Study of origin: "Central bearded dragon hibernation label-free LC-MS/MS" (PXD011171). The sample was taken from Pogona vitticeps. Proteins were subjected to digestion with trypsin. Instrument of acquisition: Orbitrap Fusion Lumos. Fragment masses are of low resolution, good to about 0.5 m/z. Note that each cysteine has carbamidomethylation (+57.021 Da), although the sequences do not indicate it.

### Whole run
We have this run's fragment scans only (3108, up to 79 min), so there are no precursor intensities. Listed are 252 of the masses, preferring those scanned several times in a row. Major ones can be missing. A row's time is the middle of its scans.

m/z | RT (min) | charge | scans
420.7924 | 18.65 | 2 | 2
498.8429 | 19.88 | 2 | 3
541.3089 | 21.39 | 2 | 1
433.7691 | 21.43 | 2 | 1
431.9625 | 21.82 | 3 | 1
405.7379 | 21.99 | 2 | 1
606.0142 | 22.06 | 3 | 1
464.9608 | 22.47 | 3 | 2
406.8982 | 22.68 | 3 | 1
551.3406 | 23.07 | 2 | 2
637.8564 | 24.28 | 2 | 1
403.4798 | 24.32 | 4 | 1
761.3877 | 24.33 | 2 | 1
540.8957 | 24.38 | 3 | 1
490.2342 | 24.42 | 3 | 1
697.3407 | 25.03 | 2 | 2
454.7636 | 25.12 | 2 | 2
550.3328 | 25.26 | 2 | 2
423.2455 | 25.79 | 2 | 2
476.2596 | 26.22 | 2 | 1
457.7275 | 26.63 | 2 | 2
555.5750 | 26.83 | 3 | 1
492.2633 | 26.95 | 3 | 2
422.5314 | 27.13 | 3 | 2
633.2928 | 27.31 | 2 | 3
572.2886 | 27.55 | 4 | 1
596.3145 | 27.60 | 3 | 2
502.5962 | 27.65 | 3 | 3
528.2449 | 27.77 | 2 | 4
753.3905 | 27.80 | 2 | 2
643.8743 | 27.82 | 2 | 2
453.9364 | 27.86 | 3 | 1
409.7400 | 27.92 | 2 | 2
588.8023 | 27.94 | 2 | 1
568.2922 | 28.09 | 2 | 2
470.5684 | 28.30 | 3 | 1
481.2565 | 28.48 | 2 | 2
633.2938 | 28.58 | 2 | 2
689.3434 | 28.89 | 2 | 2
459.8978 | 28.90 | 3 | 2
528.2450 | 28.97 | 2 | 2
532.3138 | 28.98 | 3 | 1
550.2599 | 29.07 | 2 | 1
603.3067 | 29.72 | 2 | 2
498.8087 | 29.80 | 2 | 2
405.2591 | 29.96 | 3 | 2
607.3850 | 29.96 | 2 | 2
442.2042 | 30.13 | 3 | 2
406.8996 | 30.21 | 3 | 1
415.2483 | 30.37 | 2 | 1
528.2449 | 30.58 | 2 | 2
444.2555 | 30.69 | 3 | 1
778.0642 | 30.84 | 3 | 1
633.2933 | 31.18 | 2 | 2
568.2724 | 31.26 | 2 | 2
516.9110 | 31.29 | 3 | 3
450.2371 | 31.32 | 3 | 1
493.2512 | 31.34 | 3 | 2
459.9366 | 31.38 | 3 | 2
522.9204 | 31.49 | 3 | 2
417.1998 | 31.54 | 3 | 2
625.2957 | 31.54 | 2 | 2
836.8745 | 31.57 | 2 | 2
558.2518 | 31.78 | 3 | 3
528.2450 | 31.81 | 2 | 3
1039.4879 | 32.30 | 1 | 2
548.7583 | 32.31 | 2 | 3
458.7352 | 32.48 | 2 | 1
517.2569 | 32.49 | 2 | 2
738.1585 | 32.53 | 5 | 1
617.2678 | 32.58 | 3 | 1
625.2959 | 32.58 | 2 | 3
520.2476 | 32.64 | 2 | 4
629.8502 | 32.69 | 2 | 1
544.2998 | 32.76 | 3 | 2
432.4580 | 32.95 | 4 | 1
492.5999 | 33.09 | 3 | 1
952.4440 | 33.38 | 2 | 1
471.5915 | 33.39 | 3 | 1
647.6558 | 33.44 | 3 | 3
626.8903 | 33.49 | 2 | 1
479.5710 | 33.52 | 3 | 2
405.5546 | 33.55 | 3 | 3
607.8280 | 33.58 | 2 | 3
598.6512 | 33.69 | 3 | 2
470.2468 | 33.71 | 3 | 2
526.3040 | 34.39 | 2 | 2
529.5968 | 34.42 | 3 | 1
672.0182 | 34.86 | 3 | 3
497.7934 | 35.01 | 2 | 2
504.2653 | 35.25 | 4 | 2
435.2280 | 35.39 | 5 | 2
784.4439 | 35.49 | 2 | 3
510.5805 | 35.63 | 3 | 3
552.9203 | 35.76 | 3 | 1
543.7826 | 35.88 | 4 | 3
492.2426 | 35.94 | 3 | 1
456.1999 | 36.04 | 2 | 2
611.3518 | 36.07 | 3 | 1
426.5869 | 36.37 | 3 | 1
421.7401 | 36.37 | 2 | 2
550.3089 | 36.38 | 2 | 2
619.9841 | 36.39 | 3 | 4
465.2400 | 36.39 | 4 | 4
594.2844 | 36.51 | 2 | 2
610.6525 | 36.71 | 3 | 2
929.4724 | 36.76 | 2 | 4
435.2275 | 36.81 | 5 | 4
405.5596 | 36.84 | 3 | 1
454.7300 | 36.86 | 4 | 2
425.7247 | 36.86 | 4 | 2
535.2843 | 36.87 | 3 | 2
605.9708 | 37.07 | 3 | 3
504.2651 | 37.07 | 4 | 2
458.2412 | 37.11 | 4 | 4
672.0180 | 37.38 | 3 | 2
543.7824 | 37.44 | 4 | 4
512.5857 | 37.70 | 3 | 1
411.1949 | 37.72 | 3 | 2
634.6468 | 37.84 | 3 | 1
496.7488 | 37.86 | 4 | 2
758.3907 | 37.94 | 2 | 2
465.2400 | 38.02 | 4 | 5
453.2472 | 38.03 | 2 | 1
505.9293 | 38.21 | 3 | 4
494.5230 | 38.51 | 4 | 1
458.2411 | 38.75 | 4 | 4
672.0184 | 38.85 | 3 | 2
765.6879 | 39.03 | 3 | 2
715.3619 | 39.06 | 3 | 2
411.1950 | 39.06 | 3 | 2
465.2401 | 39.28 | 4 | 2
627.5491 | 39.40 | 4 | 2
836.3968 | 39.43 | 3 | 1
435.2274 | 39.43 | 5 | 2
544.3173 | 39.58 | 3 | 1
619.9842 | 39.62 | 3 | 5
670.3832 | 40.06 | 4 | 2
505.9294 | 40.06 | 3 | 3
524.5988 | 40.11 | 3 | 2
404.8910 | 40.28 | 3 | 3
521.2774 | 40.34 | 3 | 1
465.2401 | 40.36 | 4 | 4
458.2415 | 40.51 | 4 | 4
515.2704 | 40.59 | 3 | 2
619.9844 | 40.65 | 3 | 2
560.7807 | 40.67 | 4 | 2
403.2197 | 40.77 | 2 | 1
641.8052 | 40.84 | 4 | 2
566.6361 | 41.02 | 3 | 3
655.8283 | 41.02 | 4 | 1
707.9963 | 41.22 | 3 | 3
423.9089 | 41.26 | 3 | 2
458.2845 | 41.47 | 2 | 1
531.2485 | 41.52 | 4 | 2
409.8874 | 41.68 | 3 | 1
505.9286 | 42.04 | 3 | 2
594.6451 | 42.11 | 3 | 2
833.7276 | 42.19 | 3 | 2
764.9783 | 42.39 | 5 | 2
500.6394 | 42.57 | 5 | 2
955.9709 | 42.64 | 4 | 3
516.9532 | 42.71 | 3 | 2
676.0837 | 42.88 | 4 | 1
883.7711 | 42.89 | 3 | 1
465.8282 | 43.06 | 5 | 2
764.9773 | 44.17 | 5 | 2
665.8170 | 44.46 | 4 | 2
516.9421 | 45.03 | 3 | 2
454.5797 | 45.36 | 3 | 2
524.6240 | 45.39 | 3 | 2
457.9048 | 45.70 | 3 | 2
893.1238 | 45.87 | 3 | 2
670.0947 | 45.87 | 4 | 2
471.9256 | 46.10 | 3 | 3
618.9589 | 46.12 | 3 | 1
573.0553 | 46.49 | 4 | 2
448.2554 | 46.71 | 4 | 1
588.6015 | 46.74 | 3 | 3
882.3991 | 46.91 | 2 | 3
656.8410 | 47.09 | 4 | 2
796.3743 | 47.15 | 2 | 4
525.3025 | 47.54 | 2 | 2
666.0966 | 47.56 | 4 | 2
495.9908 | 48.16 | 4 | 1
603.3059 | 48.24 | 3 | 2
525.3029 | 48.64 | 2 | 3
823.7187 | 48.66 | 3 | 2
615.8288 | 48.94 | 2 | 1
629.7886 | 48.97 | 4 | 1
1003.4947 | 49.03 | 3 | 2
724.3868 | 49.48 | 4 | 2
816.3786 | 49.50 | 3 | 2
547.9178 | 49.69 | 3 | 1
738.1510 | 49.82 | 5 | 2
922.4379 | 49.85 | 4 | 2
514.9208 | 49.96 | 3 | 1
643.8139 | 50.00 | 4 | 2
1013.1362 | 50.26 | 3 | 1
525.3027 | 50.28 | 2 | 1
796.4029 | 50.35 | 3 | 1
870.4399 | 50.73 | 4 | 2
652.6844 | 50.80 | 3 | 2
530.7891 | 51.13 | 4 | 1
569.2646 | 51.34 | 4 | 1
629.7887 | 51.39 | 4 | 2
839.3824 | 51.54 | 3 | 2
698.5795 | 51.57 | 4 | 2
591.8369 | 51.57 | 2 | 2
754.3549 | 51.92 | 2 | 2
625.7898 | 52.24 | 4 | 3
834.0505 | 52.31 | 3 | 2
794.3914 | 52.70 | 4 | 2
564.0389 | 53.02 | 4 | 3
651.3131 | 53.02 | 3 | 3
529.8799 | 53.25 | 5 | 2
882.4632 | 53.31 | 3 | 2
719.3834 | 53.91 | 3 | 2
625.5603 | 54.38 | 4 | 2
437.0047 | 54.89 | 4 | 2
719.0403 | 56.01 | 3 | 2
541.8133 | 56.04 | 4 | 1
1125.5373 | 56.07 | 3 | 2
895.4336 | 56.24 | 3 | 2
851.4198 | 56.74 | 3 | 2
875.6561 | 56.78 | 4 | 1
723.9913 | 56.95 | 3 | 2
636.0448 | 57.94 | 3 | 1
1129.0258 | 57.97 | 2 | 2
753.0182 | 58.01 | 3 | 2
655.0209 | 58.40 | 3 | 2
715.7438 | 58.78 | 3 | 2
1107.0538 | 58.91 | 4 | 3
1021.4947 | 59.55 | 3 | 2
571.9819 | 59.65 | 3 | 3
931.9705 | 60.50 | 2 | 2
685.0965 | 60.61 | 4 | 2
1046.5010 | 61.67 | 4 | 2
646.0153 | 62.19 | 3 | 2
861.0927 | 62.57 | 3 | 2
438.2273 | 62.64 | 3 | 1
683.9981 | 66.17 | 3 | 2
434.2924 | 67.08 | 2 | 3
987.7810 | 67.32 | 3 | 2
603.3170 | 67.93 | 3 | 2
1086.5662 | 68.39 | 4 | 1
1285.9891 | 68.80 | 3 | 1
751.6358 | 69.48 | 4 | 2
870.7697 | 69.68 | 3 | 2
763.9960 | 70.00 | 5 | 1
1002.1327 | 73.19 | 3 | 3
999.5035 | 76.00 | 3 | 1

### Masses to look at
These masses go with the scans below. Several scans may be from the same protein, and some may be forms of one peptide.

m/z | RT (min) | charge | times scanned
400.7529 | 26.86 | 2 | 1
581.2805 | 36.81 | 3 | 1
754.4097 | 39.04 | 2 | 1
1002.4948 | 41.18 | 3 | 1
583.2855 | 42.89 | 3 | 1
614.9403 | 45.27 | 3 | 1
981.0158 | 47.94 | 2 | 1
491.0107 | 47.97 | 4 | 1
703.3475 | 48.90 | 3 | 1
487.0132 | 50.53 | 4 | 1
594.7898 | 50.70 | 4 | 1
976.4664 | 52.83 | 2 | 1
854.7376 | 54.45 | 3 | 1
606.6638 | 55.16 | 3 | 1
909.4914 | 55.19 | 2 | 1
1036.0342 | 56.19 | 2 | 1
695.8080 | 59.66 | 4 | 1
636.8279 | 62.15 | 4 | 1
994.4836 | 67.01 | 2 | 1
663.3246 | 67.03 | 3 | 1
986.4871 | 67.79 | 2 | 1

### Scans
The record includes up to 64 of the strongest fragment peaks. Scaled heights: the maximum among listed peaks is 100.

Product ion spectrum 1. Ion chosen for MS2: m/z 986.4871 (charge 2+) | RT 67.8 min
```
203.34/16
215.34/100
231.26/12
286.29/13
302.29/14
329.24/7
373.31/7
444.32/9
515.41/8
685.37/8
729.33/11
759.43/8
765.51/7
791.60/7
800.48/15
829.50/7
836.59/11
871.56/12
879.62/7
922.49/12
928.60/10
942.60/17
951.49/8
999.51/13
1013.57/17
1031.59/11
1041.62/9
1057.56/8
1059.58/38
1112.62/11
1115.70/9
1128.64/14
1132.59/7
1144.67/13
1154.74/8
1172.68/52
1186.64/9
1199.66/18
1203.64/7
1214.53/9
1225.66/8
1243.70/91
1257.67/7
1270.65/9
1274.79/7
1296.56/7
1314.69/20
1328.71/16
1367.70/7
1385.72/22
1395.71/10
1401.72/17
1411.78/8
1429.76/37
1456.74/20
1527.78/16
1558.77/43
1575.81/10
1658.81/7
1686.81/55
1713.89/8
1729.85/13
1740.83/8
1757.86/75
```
Top hit: MVAAADSLYHLAWEQAPV [0.99]
Source protein: ADP-ribosylhydrolase ARH1-like isoform X1 (LOC110078575, A0A6J0TQX5)
Annotated peaks:
203.34: a2
215.34: y2
231.26: b2
286.29: y3
302.29: b3
373.31: b4
444.32: b5
729.33: y6
759.43: b8
791.60: y14-H2O++
800.48: y7
871.56: y16++
879.62: b16++
922.49: b9
1031.59: a10
1041.62: b10-H2O
1059.58: b10
1144.67: a11
1154.74: b11-H2O
1172.68: b11
1225.66: b12-H2O
1243.70: b12
1395.71: y12-H2O
1411.78: b13-H2O
1429.76: b13
1558.77: b14
1658.81: a15
1686.81: b15
1740.83: b16-NH3
1757.86: b16

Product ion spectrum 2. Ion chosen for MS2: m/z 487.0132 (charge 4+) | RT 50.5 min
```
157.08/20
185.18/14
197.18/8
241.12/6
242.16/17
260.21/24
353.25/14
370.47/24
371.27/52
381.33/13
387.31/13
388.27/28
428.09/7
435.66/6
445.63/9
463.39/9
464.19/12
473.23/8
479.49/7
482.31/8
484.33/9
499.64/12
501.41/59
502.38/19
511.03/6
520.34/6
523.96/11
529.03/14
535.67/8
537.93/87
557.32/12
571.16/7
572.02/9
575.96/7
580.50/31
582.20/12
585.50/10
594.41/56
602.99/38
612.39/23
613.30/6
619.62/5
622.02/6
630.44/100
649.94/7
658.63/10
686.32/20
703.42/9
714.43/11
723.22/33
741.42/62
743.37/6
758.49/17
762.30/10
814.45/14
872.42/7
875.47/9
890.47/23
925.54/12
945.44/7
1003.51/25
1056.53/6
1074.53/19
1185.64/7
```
Top hit: ALKDEEKMEIQEIQLK [0.50] / ALKDEEKMELQEIQLK [0.50]
Leucine and isoleucine cannot be told apart here.
Source protein: Tropomyosin alpha-1 chain isoform X22 (TPM1, A0ABM5EYB5)
Annotated peaks (top candidate):
157.08: a2 or b3++
185.18: b2
242.16: y2-H2O
260.21: y2
371.27: y3-NH3
388.27: y3
473.23: b8++
484.33: y4-NH3
501.41: y4
502.38: y4 isotope
537.93: b9++
557.32: b5
585.50: b10-H2O++
594.41: b10++
612.39: y5-H2O
613.30: y5-H2O isotope
630.44: y5
658.63: b11++
686.32: b6
723.22: b12++
741.42: y6-NH3
758.49: y6
814.45: b7
945.44: b8
1056.53: b9-H2O
1074.53: b9

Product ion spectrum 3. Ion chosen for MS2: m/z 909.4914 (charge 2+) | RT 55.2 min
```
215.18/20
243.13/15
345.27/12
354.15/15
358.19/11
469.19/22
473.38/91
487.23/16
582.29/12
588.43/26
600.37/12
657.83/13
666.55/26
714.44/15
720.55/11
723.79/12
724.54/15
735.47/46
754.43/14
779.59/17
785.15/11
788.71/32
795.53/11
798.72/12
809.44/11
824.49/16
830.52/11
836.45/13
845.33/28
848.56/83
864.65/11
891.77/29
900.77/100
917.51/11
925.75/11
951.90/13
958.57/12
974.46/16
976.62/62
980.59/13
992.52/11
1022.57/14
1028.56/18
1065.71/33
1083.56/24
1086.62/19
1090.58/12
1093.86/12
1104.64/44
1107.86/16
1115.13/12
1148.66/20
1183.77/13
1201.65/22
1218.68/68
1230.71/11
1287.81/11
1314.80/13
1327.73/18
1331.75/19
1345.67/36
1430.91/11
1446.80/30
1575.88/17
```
Top hit: ELEDLNQKLFDLRGK [0.50] / EIEDLNQKIFDLRGK [0.50]
Leucine and isoleucine cannot be told apart here.
Source protein: Troponin I, cardiac muscle (TNNI3, A0ABM5EI20)
Annotated peaks (top candidate):
215.18: a2
243.13: b2
354.15: b3-H2O
469.19: b4-H2O
473.38: y4
487.23: b4
582.29: b5-H2O
588.43: y5
600.37: b5
666.55: y11++
714.44: b6
735.47: y6
788.71: y13++
824.49: b7-H2O
830.52: y7-H2O
848.56: y7
900.77: p-H2O++
958.57: y8-H2O
976.62: y8
1083.56: b9
1086.62: y9-H2O
1104.64: y9
1201.65: y10-NH3
1218.68: y10
1230.71: b10
1314.80: y11-NH3
1327.73: b11-H2O
1331.75: y11
1345.67: b11
1446.80: y12
1575.88: y13

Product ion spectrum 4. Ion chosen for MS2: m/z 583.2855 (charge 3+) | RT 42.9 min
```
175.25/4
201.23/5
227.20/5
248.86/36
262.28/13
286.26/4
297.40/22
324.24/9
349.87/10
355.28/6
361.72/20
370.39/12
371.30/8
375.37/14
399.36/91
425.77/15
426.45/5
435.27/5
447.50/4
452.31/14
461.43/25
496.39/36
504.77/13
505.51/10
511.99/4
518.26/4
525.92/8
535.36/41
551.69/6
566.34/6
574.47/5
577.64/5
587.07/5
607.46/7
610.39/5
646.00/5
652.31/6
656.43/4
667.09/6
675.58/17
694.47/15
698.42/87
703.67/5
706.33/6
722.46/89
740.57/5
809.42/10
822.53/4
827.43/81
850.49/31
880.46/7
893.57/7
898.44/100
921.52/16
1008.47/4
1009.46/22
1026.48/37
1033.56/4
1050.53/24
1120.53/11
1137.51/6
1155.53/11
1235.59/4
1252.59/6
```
Top hit: RELPPEQAEYCISR [0.99]
Source protein: Alpha-actinin-3 (ACTN3, A0A6J0V847)
Annotated peaks:
175.25: y1
248.86: b4++
262.28: y2
286.26: b2
297.40: b5++
349.87: y5++
361.72: b6++
375.37: y3
399.36: b3
425.77: b7++
452.31: b8-H2O++
461.43: b8++
496.39: b4
504.77: y8-H2O++
518.26: y4-NH3
525.92: b9++
535.36: y4
607.46: b10++
675.58: y11++
694.47: a6
698.42: y5
722.46: b6
809.42: y6-H2O
827.43: y6
850.49: b7
880.46: y7-H2O
898.44: y7
921.52: b8
1026.48: y8
1033.56: b9-NH3
1050.53: b9
1155.53: y9
1235.59: y10-NH3
1252.59: y10

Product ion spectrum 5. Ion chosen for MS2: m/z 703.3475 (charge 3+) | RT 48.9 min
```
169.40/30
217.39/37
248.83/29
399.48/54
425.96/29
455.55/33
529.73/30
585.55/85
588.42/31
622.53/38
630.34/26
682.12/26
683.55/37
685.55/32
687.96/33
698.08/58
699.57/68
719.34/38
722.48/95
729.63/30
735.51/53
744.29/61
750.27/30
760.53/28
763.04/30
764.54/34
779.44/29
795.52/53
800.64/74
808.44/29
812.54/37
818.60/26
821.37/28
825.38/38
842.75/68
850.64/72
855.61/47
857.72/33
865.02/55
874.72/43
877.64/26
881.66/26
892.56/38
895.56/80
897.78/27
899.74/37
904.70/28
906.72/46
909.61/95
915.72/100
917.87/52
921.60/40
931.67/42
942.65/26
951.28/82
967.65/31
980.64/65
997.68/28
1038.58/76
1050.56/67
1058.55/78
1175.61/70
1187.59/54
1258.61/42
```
Relative to scan 4, this peptide measures about 360.19 Da heavier. The peaks in common include scan 4's b3, b4++, b6, b7, b7++, b8 and b9. Moved by the same mass, divided by the ion's charge: scan 4's y2 to 622.53 (y5 here), y3 to 735.51 (y6 here), y4 to 895.56 (y7 here), y5 to 1058.55 (y8 here), y5++ to 529.73 (y8++ here).
Top hit: RELPPEQAEYCISRMTK [0.99]
Source protein: Alpha-actinin-3 (ACTN3, A0A6J0V847)
Annotated peaks:
248.83: b4++
399.48: b3
425.96: b7++
529.73: y8++
622.53: y5
722.48: b6
735.51: y6
744.29: b12++
850.64: b7
855.61: y14++
877.64: y7-H2O
895.56: y7
921.60: b8
1050.56: b9
1058.55: y8
1187.59: y9
1258.61: y10

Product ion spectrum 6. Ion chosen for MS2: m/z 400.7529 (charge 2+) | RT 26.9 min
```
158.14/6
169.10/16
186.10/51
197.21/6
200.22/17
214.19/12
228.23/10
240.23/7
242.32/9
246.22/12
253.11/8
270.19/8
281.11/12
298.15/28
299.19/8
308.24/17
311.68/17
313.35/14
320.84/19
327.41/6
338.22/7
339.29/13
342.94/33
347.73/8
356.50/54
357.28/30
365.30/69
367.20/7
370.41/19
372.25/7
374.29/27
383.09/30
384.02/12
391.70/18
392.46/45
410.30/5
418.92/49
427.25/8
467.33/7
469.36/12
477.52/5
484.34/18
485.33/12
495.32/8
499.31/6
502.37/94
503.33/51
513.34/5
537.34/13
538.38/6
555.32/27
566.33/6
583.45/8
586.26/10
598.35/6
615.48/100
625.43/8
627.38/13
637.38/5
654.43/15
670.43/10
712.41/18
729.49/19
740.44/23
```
Top hit: ANLKQVK [0.99]
Source protein: Troponin I, cardiac muscle (TNNI3, A0ABM5EI20)
Annotated peaks:
158.14: a2
169.10: b2-NH3
186.10: b2
228.23: y2-H2O
246.22: y2
281.11: b3-H2O
299.19: b3
308.24: y5++
365.30: y6++
374.29: y3
391.70: p-H2O++
410.30: b4-NH3
427.25: b4
502.37: y4
537.34: b5-H2O
555.32: b5
598.35: y5-NH3
615.48: y5
637.38: b6-NH3
654.43: b6
712.41: y6-NH3
729.49: y6

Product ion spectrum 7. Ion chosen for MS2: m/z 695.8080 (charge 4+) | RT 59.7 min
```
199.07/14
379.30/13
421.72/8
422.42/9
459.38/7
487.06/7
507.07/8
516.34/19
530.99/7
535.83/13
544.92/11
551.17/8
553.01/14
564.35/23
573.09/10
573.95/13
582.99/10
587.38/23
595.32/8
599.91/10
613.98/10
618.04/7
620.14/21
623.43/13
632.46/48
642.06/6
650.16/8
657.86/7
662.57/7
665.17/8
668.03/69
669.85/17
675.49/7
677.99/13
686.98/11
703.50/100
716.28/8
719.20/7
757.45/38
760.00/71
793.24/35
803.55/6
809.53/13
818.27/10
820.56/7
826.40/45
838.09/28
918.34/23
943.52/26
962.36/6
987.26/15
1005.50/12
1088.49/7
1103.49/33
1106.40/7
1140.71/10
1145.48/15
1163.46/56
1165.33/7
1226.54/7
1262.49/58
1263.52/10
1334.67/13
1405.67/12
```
Top hit: AMFHGGDSDSTGVIAACCWGLAHGFR [0.99]
Source protein: ADP-ribosylhydrolase ARH1-like isoform X1 (LOC110078575, A0A6J0TQX5)
Annotated peaks:
379.30: y3
507.07: y13+++
516.34: y4
587.38: y5
668.03: y11++
703.50: y12++
716.28: b7
757.45: y7
760.00: y13++
809.53: y14++
820.56: b24+++
838.09: y15++
918.34: b9
943.52: y8
1005.50: b10
1103.49: y9
1106.40: b11
1145.48: b12-H2O
1163.46: b12
1262.49: b13
1334.67: y11
1405.67: y12

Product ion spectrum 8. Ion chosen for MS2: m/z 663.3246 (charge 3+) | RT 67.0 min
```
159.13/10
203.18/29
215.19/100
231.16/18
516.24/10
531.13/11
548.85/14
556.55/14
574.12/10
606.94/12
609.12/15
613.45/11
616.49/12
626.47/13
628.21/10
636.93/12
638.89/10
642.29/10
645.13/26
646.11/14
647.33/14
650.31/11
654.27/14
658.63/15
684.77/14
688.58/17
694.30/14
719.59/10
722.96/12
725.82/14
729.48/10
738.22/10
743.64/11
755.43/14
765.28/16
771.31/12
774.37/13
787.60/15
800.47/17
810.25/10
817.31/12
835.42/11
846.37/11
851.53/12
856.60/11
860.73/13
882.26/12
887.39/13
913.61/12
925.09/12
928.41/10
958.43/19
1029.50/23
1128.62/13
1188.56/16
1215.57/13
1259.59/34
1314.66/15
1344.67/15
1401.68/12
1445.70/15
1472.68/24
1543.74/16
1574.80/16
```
Against scan 1, the neutral mass is about 15.99 Da heavier. The peaks in common include scan 1's y2, y6 and y7. Shifted by that mass, divided by the ion's charge: that scan's b11 to 1188.56, b12 to 1259.59, b13 to 1445.70, b14 to 1574.80, b16++ to 887.39.
Top hit: M[+15.9949]VAAADSLYHLAWEQAPV [0.60] / MVAAADSLYH[+15.9949]LAWEQAPV [0.40]
Localization is not certain.
Source protein: ADP-ribosylhydrolase ARH1-like isoform X1 (LOC110078575, A0A6J0TQX5)
Annotated peaks (top candidate):
159.13: W immonium
215.19: y2
729.48: y6
765.28: y13++
800.47: y7
887.39: b16++
913.61: y8
1188.56: b11
1259.59: b12
1445.70: b13
1574.80: b14

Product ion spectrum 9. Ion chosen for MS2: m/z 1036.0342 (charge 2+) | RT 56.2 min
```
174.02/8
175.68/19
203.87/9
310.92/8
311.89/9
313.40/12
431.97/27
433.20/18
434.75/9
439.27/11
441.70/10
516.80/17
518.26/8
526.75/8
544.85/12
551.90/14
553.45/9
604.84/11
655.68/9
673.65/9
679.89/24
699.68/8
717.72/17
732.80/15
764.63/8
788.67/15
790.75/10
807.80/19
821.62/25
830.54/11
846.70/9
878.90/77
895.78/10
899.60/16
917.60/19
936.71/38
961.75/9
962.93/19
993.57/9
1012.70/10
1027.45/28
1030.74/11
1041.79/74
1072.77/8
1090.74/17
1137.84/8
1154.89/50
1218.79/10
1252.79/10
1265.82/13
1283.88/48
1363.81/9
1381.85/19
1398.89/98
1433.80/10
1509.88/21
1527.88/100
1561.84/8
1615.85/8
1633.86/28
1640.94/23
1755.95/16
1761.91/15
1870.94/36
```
Top hit: SIDDLEDELYAQKLKYK [0.99]
Source protein: Tropomyosin alpha-1 chain isoform X22 (TPM1, A0ABM5EYB5)
Annotated peaks:
673.65: b6
764.63: y12++
788.67: b7
790.75: y6-NH3
807.80: y6
878.90: y14++ or y7
899.60: b8-H2O
917.60: b8
1012.70: b9-H2O
1027.45: p-H2O++
1030.74: b9
1041.79: y8
1137.84: y9-NH3
1154.89: y9
1265.82: y10-H2O
1283.88: y10
1381.85: y11-NH3
1398.89: y11
1509.88: y12-H2O
1527.88: y12
1615.85: b14-H2O
1633.86: b14
1640.94: y13
1755.95: y14
1761.91: b15
1870.94: y15

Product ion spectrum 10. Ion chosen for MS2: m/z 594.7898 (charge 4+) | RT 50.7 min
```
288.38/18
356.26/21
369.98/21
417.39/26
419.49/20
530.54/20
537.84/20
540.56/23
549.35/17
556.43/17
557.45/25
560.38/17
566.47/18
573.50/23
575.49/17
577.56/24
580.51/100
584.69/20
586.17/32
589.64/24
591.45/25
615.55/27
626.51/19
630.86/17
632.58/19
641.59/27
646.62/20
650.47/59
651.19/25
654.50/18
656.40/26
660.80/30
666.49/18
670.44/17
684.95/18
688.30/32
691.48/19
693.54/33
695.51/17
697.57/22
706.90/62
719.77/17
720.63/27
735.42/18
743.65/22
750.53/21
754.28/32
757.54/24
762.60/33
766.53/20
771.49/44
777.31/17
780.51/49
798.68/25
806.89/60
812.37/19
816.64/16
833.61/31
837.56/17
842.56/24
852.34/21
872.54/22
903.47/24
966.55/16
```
Top hit: GKEEMLSQKDYESASLYEIR [0.99]
Source protein: Alpha-actinin-3 (ACTN3, A0A6J0V847)
Annotated peaks:
288.38: y2 or b5++
417.39: y3
580.51: y4
670.44: b6-H2O
688.30: y17+++ or b6
693.54: y5
780.51: y6
833.61: b15-H2O++ or y7-H2O
842.56: b15++
903.47: b8

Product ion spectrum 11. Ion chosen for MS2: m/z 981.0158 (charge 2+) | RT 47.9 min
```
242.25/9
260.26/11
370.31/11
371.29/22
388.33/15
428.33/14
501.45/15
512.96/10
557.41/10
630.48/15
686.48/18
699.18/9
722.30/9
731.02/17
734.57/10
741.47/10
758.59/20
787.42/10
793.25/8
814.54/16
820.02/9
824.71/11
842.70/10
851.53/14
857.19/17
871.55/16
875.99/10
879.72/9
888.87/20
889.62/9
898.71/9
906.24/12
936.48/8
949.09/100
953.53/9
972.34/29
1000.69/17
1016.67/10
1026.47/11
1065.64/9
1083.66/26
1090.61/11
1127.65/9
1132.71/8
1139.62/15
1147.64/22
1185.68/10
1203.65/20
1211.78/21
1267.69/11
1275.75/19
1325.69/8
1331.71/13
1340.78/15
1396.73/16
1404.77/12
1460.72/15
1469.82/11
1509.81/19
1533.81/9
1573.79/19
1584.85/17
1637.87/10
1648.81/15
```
Top hit: ALKDEEKM[+15.9949]EIQEIQLK [0.50] / ALKDEEKM[+15.9949]ELQEIQLK [0.50]
Leucine and isoleucine cannot be told apart here.
Source protein: Tropomyosin alpha-1 chain isoform X22 (TPM1, A0ABM5EYB5)
Annotated peaks (top candidate):
242.25: y2-H2O
260.26: y2
370.31: y3-H2O
371.29: y3-NH3
388.33: y3
428.33: b4
501.45: y4
557.41: b5
630.48: y5
686.48: b6
741.47: y6-NH3
758.59: y6
787.42: b13++
814.54: b7
851.53: b14++
871.55: y7
972.34: p-H2O++
1000.69: y8
1090.61: b9
1147.64: y9
1185.68: b10-H2O
1203.65: b10
1275.75: y10
1331.71: b11
1404.77: y11
1460.72: b12
1533.81: y12
1573.79: b13
1648.81: y13

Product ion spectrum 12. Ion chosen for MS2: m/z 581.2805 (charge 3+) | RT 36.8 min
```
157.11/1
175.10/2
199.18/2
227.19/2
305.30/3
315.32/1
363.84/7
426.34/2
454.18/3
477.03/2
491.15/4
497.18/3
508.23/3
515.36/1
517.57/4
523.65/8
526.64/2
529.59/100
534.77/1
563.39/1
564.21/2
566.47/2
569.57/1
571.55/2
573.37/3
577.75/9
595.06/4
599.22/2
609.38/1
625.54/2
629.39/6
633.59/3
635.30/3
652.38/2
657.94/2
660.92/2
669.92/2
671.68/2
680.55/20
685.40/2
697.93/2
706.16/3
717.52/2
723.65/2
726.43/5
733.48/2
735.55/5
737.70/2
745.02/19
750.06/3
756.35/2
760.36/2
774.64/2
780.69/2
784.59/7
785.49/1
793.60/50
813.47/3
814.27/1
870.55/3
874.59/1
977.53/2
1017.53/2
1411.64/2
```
Top hit: GVPEGNHAELEYRDR [0.99]
Source protein: ADP-ribosylhydrolase ARH1-like isoform X1 (LOC110078575, A0A6J0TQX5)
Annotated peaks:
175.10: y1
305.30: y4++
454.18: y11+++
497.18: y12+++
526.64: y8++
529.59: y13+++
595.06: y9++
680.55: y11++
745.02: y12++
793.60: y13++

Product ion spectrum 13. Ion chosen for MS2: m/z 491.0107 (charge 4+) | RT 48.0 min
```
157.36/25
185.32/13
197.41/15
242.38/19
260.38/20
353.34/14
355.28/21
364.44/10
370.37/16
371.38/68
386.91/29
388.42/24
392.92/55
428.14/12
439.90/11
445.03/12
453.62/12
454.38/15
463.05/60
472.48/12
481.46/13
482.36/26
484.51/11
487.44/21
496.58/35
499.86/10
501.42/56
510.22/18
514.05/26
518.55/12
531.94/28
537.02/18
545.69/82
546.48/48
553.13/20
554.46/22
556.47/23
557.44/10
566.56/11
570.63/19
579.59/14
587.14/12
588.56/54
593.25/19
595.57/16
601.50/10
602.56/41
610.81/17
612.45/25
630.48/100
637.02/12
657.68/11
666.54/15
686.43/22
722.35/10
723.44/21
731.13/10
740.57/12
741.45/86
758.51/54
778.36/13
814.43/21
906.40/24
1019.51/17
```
Top hit: ALKDEEKM[+15.9949]EIQEIQLK [0.50] / ALKDEEKM[+15.9949]ELQEIQLK [0.50]
Leucine and isoleucine cannot be told apart here.
Source protein: Tropomyosin alpha-1 chain isoform X22 (TPM1, A0ABM5EYB5)
Annotated peaks (top candidate):
157.36: b3++
185.32: b2
260.38: y2
388.42: y3
472.48: b8-H2O++
481.46: b8++
501.42: y4
537.02: b9-H2O++
545.69: b9++
602.56: b10++
612.45: y5-H2O
630.48: y5
666.54: b11++
686.43: b6
731.13: b12++
741.45: y6-NH3
758.51: y6
814.43: b7

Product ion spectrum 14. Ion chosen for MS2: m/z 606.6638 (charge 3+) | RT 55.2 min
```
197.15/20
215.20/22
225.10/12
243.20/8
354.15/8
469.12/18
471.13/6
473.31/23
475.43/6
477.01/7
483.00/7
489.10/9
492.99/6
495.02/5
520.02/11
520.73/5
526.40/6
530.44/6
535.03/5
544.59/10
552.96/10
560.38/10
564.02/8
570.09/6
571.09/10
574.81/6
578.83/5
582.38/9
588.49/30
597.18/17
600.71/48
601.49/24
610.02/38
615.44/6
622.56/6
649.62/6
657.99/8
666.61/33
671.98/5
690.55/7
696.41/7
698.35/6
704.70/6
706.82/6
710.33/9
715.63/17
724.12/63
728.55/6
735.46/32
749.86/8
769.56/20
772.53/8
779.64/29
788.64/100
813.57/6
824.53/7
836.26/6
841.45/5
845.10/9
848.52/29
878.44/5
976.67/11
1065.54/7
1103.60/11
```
Top hit: ELEDLNQKLFDLRGK [0.50] / EIEDLNQKIFDLRGK [0.50]
Leucine and isoleucine cannot be told apart here.
Source protein: Troponin I, cardiac muscle (TNNI3, A0ABM5EI20)
Annotated peaks (top candidate):
215.20: a2
225.10: b2-H2O
243.20: b2
354.15: b3-H2O
473.31: y4
489.10: y8++
552.96: y9++
582.38: b5-H2O
588.49: y5
600.71: p-H2O+++
610.02: y10++
666.61: y11++
696.41: b6-H2O
724.12: y12++
735.46: y6
779.64: y13-H2O++
788.64: y13++
824.53: b7-H2O
845.10: y14++
848.52: y7
976.67: y8

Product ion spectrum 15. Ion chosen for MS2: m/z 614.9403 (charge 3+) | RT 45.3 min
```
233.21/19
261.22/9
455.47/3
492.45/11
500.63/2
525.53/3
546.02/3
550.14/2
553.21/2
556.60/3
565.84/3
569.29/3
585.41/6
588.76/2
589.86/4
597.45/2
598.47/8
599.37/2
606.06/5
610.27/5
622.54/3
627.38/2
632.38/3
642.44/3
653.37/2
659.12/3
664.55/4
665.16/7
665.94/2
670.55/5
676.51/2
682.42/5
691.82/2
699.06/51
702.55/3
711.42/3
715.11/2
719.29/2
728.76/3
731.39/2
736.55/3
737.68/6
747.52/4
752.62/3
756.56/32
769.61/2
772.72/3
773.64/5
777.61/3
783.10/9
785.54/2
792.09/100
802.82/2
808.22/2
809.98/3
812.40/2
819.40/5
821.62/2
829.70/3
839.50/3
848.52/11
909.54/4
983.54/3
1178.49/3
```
Top hit: FLADGGSPDTCDEFRR [0.99]
Source protein: Ankyrin repeat domain-containing protein 2 (ANKRD2, A0A6J0V636)
Annotated peaks:
233.21: a2
261.22: b2
492.45: y7++
598.47: y9++
699.06: y12++
756.56: y13++
783.10: y14-H2O++
792.09: y14++
848.52: y15++
983.54: y7

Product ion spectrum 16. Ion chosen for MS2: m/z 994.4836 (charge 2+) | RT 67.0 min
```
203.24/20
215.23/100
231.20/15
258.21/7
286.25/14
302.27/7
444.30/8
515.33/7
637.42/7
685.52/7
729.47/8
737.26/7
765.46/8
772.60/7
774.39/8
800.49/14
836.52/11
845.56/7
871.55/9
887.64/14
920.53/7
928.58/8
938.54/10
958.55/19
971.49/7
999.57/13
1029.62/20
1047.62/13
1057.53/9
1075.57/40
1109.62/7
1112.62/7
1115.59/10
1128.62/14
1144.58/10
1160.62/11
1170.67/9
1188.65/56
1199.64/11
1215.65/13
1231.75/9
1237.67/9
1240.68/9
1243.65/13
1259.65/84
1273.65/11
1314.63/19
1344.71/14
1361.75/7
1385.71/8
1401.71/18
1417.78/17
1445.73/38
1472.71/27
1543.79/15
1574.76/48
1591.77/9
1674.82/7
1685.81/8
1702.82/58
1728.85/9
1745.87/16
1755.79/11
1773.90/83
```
Against scan 1, the neutral mass is about 15.99 Da heavier. The peaks in common include scan 1's b2, b3, b5, y2, y3, y6 and y7. Moved by the same mass: scan 1's b10 to 1075.57, b11 to 1188.65, b12 to 1259.65, b13 to 1445.73, b14 to 1574.76.
Top hit: MVAAADSLYH[+15.9949]LAWEQAPV [0.50] / M[+15.9949]VAAADSLYHLAWEQAPV [0.45]
Localization is not certain.
Source protein: ADP-ribosylhydrolase ARH1-like isoform X1 (LOC110078575, A0A6J0TQX5)
Annotated peaks (top candidate):
203.24: a2
215.23: y2
231.20: b2
286.25: y3
302.27: b3
444.30: b5
729.47: y6
800.49: y7
887.64: b16++
1057.53: b10-H2O
1075.57: b10
1160.62: a11
1170.67: b11-H2O
1188.65: b11
1259.65: b12
1417.78: a13
1445.73: b13
1574.76: b14
1674.82: a15
1685.81: b15-NH3
1702.82: b15
1745.87: a16
1755.79: b16-H2O
1773.90: b16

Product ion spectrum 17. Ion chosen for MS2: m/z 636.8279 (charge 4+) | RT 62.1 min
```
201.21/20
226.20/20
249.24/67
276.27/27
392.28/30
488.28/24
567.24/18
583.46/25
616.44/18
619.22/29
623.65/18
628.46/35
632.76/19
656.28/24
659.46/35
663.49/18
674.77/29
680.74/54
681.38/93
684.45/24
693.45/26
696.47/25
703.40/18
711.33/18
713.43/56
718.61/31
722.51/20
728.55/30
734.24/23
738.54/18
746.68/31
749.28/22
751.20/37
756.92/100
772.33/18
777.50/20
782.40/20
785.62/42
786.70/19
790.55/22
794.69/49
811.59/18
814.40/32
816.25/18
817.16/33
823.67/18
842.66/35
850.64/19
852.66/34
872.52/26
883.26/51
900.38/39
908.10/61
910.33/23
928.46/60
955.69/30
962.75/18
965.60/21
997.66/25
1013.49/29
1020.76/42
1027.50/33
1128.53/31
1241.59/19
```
Top hit: YLDIPKMLDAEDIVNTPKPDEK [0.99]
Source protein: Alpha-actinin-3 (ACTN3, A0A6J0V847)
Annotated peaks:
249.24: a2
276.27: y2
392.28: b3
488.28: y4
616.44: y5
628.46: y11++
680.74: y18+++
713.43: y6
718.61: y19+++ or b19+++
728.55: y13++
756.92: y20+++
785.62: y14++
794.69: y21+++
814.40: y7
842.66: y15++
908.10: y16++
928.46: y8
1020.76: y18++
1027.50: y9

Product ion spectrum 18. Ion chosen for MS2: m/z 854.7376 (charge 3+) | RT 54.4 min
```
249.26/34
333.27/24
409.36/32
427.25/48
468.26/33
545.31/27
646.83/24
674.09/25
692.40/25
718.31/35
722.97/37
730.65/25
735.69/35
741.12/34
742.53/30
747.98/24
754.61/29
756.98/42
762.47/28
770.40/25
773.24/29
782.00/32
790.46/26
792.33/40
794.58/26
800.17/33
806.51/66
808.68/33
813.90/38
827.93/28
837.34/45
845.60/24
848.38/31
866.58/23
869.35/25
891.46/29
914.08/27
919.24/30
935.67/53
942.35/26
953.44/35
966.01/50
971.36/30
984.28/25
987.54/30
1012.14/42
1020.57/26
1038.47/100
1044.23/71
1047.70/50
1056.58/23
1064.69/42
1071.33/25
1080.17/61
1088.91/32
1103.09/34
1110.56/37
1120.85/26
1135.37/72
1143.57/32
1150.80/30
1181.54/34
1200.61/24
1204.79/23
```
Top hit: LYQAGEGKLGTDESCFNM[+15.9949]VLASR [0.99]
Source protein: Annexin (ANXA7, A0A6J0TH16)
Annotated peaks:
249.26: a2
333.27: y3
545.31: y5
692.40: y6
722.97: y12++
773.24: y13++
806.51: y7
953.44: y8
1044.23: y19++
1143.57: y21++
1200.61: y10

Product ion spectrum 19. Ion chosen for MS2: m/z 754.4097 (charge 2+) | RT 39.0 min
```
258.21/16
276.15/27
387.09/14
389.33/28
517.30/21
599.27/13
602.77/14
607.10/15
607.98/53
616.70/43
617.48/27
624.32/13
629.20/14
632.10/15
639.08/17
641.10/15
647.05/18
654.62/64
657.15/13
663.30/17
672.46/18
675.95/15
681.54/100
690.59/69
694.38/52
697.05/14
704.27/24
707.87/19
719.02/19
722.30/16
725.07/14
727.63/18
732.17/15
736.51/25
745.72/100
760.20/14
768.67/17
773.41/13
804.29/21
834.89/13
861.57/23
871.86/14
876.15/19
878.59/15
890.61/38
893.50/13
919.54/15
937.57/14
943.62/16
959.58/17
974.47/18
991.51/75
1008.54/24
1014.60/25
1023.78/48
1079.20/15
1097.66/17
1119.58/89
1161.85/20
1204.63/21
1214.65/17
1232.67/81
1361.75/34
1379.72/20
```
Top hit: AEFAERSVTKLEK [0.99]
Source protein: Tropomyosin alpha-1 chain isoform X22 (TPM1, A0ABM5EYB5)
Annotated peaks:
276.15: y2
389.33: y3
517.30: y4
654.62: y11++
681.54: b12++
704.27: b6
719.02: y12++
745.72: p-H2O++
773.41: b7-H2O
890.61: b8
974.47: b9-NH3
991.51: b9
1119.58: b10
1204.63: a11
1214.65: b11-H2O
1232.67: b11
1361.75: b12

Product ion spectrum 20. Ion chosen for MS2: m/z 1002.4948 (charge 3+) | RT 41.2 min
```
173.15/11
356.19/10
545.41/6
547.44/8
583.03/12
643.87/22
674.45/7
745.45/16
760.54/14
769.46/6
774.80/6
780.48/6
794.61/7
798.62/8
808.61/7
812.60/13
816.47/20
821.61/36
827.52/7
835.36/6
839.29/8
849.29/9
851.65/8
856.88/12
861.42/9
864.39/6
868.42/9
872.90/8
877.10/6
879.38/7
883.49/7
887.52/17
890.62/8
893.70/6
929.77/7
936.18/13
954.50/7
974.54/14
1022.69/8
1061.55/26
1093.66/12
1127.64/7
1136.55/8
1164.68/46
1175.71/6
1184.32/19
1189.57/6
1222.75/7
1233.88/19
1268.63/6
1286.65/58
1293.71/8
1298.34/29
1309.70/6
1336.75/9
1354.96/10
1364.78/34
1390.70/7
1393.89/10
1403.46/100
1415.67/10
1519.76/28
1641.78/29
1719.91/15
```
Top hit: TVPIEVNQRGQAAPEEPQSSAAAENRAQG [0.99]
Source protein: Stress-induced protein 1-like (LOC110090600, A0ABM5ELZ5)
Annotated peaks:
173.15: a2
545.41: y5
643.87: y13++
674.45: y6
745.45: y7
812.60: y16-H2O++
816.47: y8
821.61: y16++
851.65: b16-H2O++
856.88: y17++
883.49: y18-H2O++
887.52: y9
936.18: y27+++
974.54: y10
1061.55: y11
1184.32: y23++
1189.57: y12
1222.75: b11
1233.88: y24++
1268.63: y13-H2O
1286.65: y13
1293.71: b12
1298.34: y25++
1336.75: a13
1354.96: y26++
1364.78: b13
1403.46: y27++
1415.67: y14
1641.78: y16
1719.91: b16

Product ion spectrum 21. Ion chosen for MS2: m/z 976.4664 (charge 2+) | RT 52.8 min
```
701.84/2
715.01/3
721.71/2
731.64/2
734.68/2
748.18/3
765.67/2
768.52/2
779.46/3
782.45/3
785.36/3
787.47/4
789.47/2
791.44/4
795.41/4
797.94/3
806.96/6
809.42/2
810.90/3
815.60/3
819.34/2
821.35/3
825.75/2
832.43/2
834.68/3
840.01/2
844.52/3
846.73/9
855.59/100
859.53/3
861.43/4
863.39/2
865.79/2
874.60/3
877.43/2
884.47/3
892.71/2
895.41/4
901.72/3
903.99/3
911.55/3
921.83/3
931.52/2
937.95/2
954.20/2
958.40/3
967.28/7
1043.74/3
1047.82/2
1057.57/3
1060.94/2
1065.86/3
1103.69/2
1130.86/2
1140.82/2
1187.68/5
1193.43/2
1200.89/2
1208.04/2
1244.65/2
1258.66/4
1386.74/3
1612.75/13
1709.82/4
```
Compared with scan 5, this peptide measures about 156.10 Da lighter. The peaks in common include scan 5's y7, y9, y10 and y14++.
Top hit: ELPPEQAEYCISRMTK [0.99]
Source protein: Alpha-actinin-3 (ACTN3, A0A6J0V847)
Annotated peaks:
806.96: y13++
846.73: y14-H2O++
855.59: y14++
895.41: y7
1057.57: b9
1187.68: y9
1258.66: y10
1386.74: y11
1612.75: y13
1709.82: y14

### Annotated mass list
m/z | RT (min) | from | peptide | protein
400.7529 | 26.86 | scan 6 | ANLKQVK | TNNI3
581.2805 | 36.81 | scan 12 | GVPEGNHAELEYRDR | ADP-ribosylhydrolase ARH1-like isoform X1 (A0A6J0TQX5)
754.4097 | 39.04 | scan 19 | AEFAERSVTKLEK | TPM1
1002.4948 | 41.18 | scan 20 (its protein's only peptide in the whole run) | TVPIEVNQRGQAAPEEPQSSAAAENRAQG | Stress-induced protein 1-like (A0ABM5ELZ5) (rests on one peptide)
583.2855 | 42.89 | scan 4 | RELPPEQAEYCISR | ACTN3
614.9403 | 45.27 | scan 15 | FLADGGSPDTCDEFRR | ANKRD2
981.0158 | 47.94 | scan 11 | ALKDEEKM[+15.9949]EIQEIQLK (I or L uncertain) | TPM1
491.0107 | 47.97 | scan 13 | ALKDEEKM[+15.9949]EIQEIQLK (I or L uncertain) | TPM1
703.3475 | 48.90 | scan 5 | RELPPEQAEYCISRMTK | ACTN3
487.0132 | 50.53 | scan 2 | ALKDEEKMEIQEIQLK (I or L uncertain) | TPM1
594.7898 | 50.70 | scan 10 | GKEEMLSQKDYESASLYEIR | ACTN3
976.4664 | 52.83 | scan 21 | ELPPEQAEYCISRMTK | ACTN3
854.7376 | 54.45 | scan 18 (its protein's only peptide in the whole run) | LYQAGEGKLGTDESCFNM[+15.9949]VLASR | ANXA7 (rests on one peptide)
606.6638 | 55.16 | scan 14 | ELEDLNQKLFDLRGK (I or L uncertain) | TNNI3
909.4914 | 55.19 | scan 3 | ELEDLNQKLFDLRGK (I or L uncertain) | TNNI3
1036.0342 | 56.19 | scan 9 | SIDDLEDELYAQKLKYK | TPM1
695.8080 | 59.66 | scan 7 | AMFHGGDSDSTGVIAACCWGLAHGFR | ADP-ribosylhydrolase ARH1-like isoform X1 (A0A6J0TQX5)
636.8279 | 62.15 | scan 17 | YLDIPKMLDAEDIVNTPKPDEK | ACTN3
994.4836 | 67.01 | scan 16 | MVAAADSLYH[+15.9949]LAWEQAPV (site uncertain) | ADP-ribosylhydrolase ARH1-like isoform X1 (A0A6J0TQX5)
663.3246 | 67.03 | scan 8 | M[+15.9949]VAAADSLYHLAWEQAPV (site uncertain) | ADP-ribosylhydrolase ARH1-like isoform X1 (A0A6J0TQX5)
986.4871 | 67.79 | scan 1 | MVAAADSLYHLAWEQAPV | ADP-ribosylhydrolase ARH1-like isoform X1 (A0A6J0TQX5)

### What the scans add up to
- Scans 1, 7, 8, 12 and 16: 3 peptides of ADP-ribosylhydrolase ARH1-like isoform X1 (LOC110078575, A0A6J0TQX5). These scans cover residues 304-362 of its 362 residues.
- Scans 2, 9, 11, 13 and 19: 3 peptides of Tropomyosin alpha-1 chain isoform X22 (TPM1, A0ABM5EYB5). These scans cover residues 134-149 and 239-268 of its 334 residues.
- Scans 3, 6 and 14: 2 peptides of Troponin I, cardiac muscle (TNNI3, A0ABM5EI20). These scans cover residues 158-172 and 205-211 of its 250 residues.
- Scans 4, 5, 10, 17 and 21: 5 peptides of Alpha-actinin-3 (ACTN3, A0A6J0V847). These scans cover residues 224-245, 421-440 and 854-870 of its 896 residues.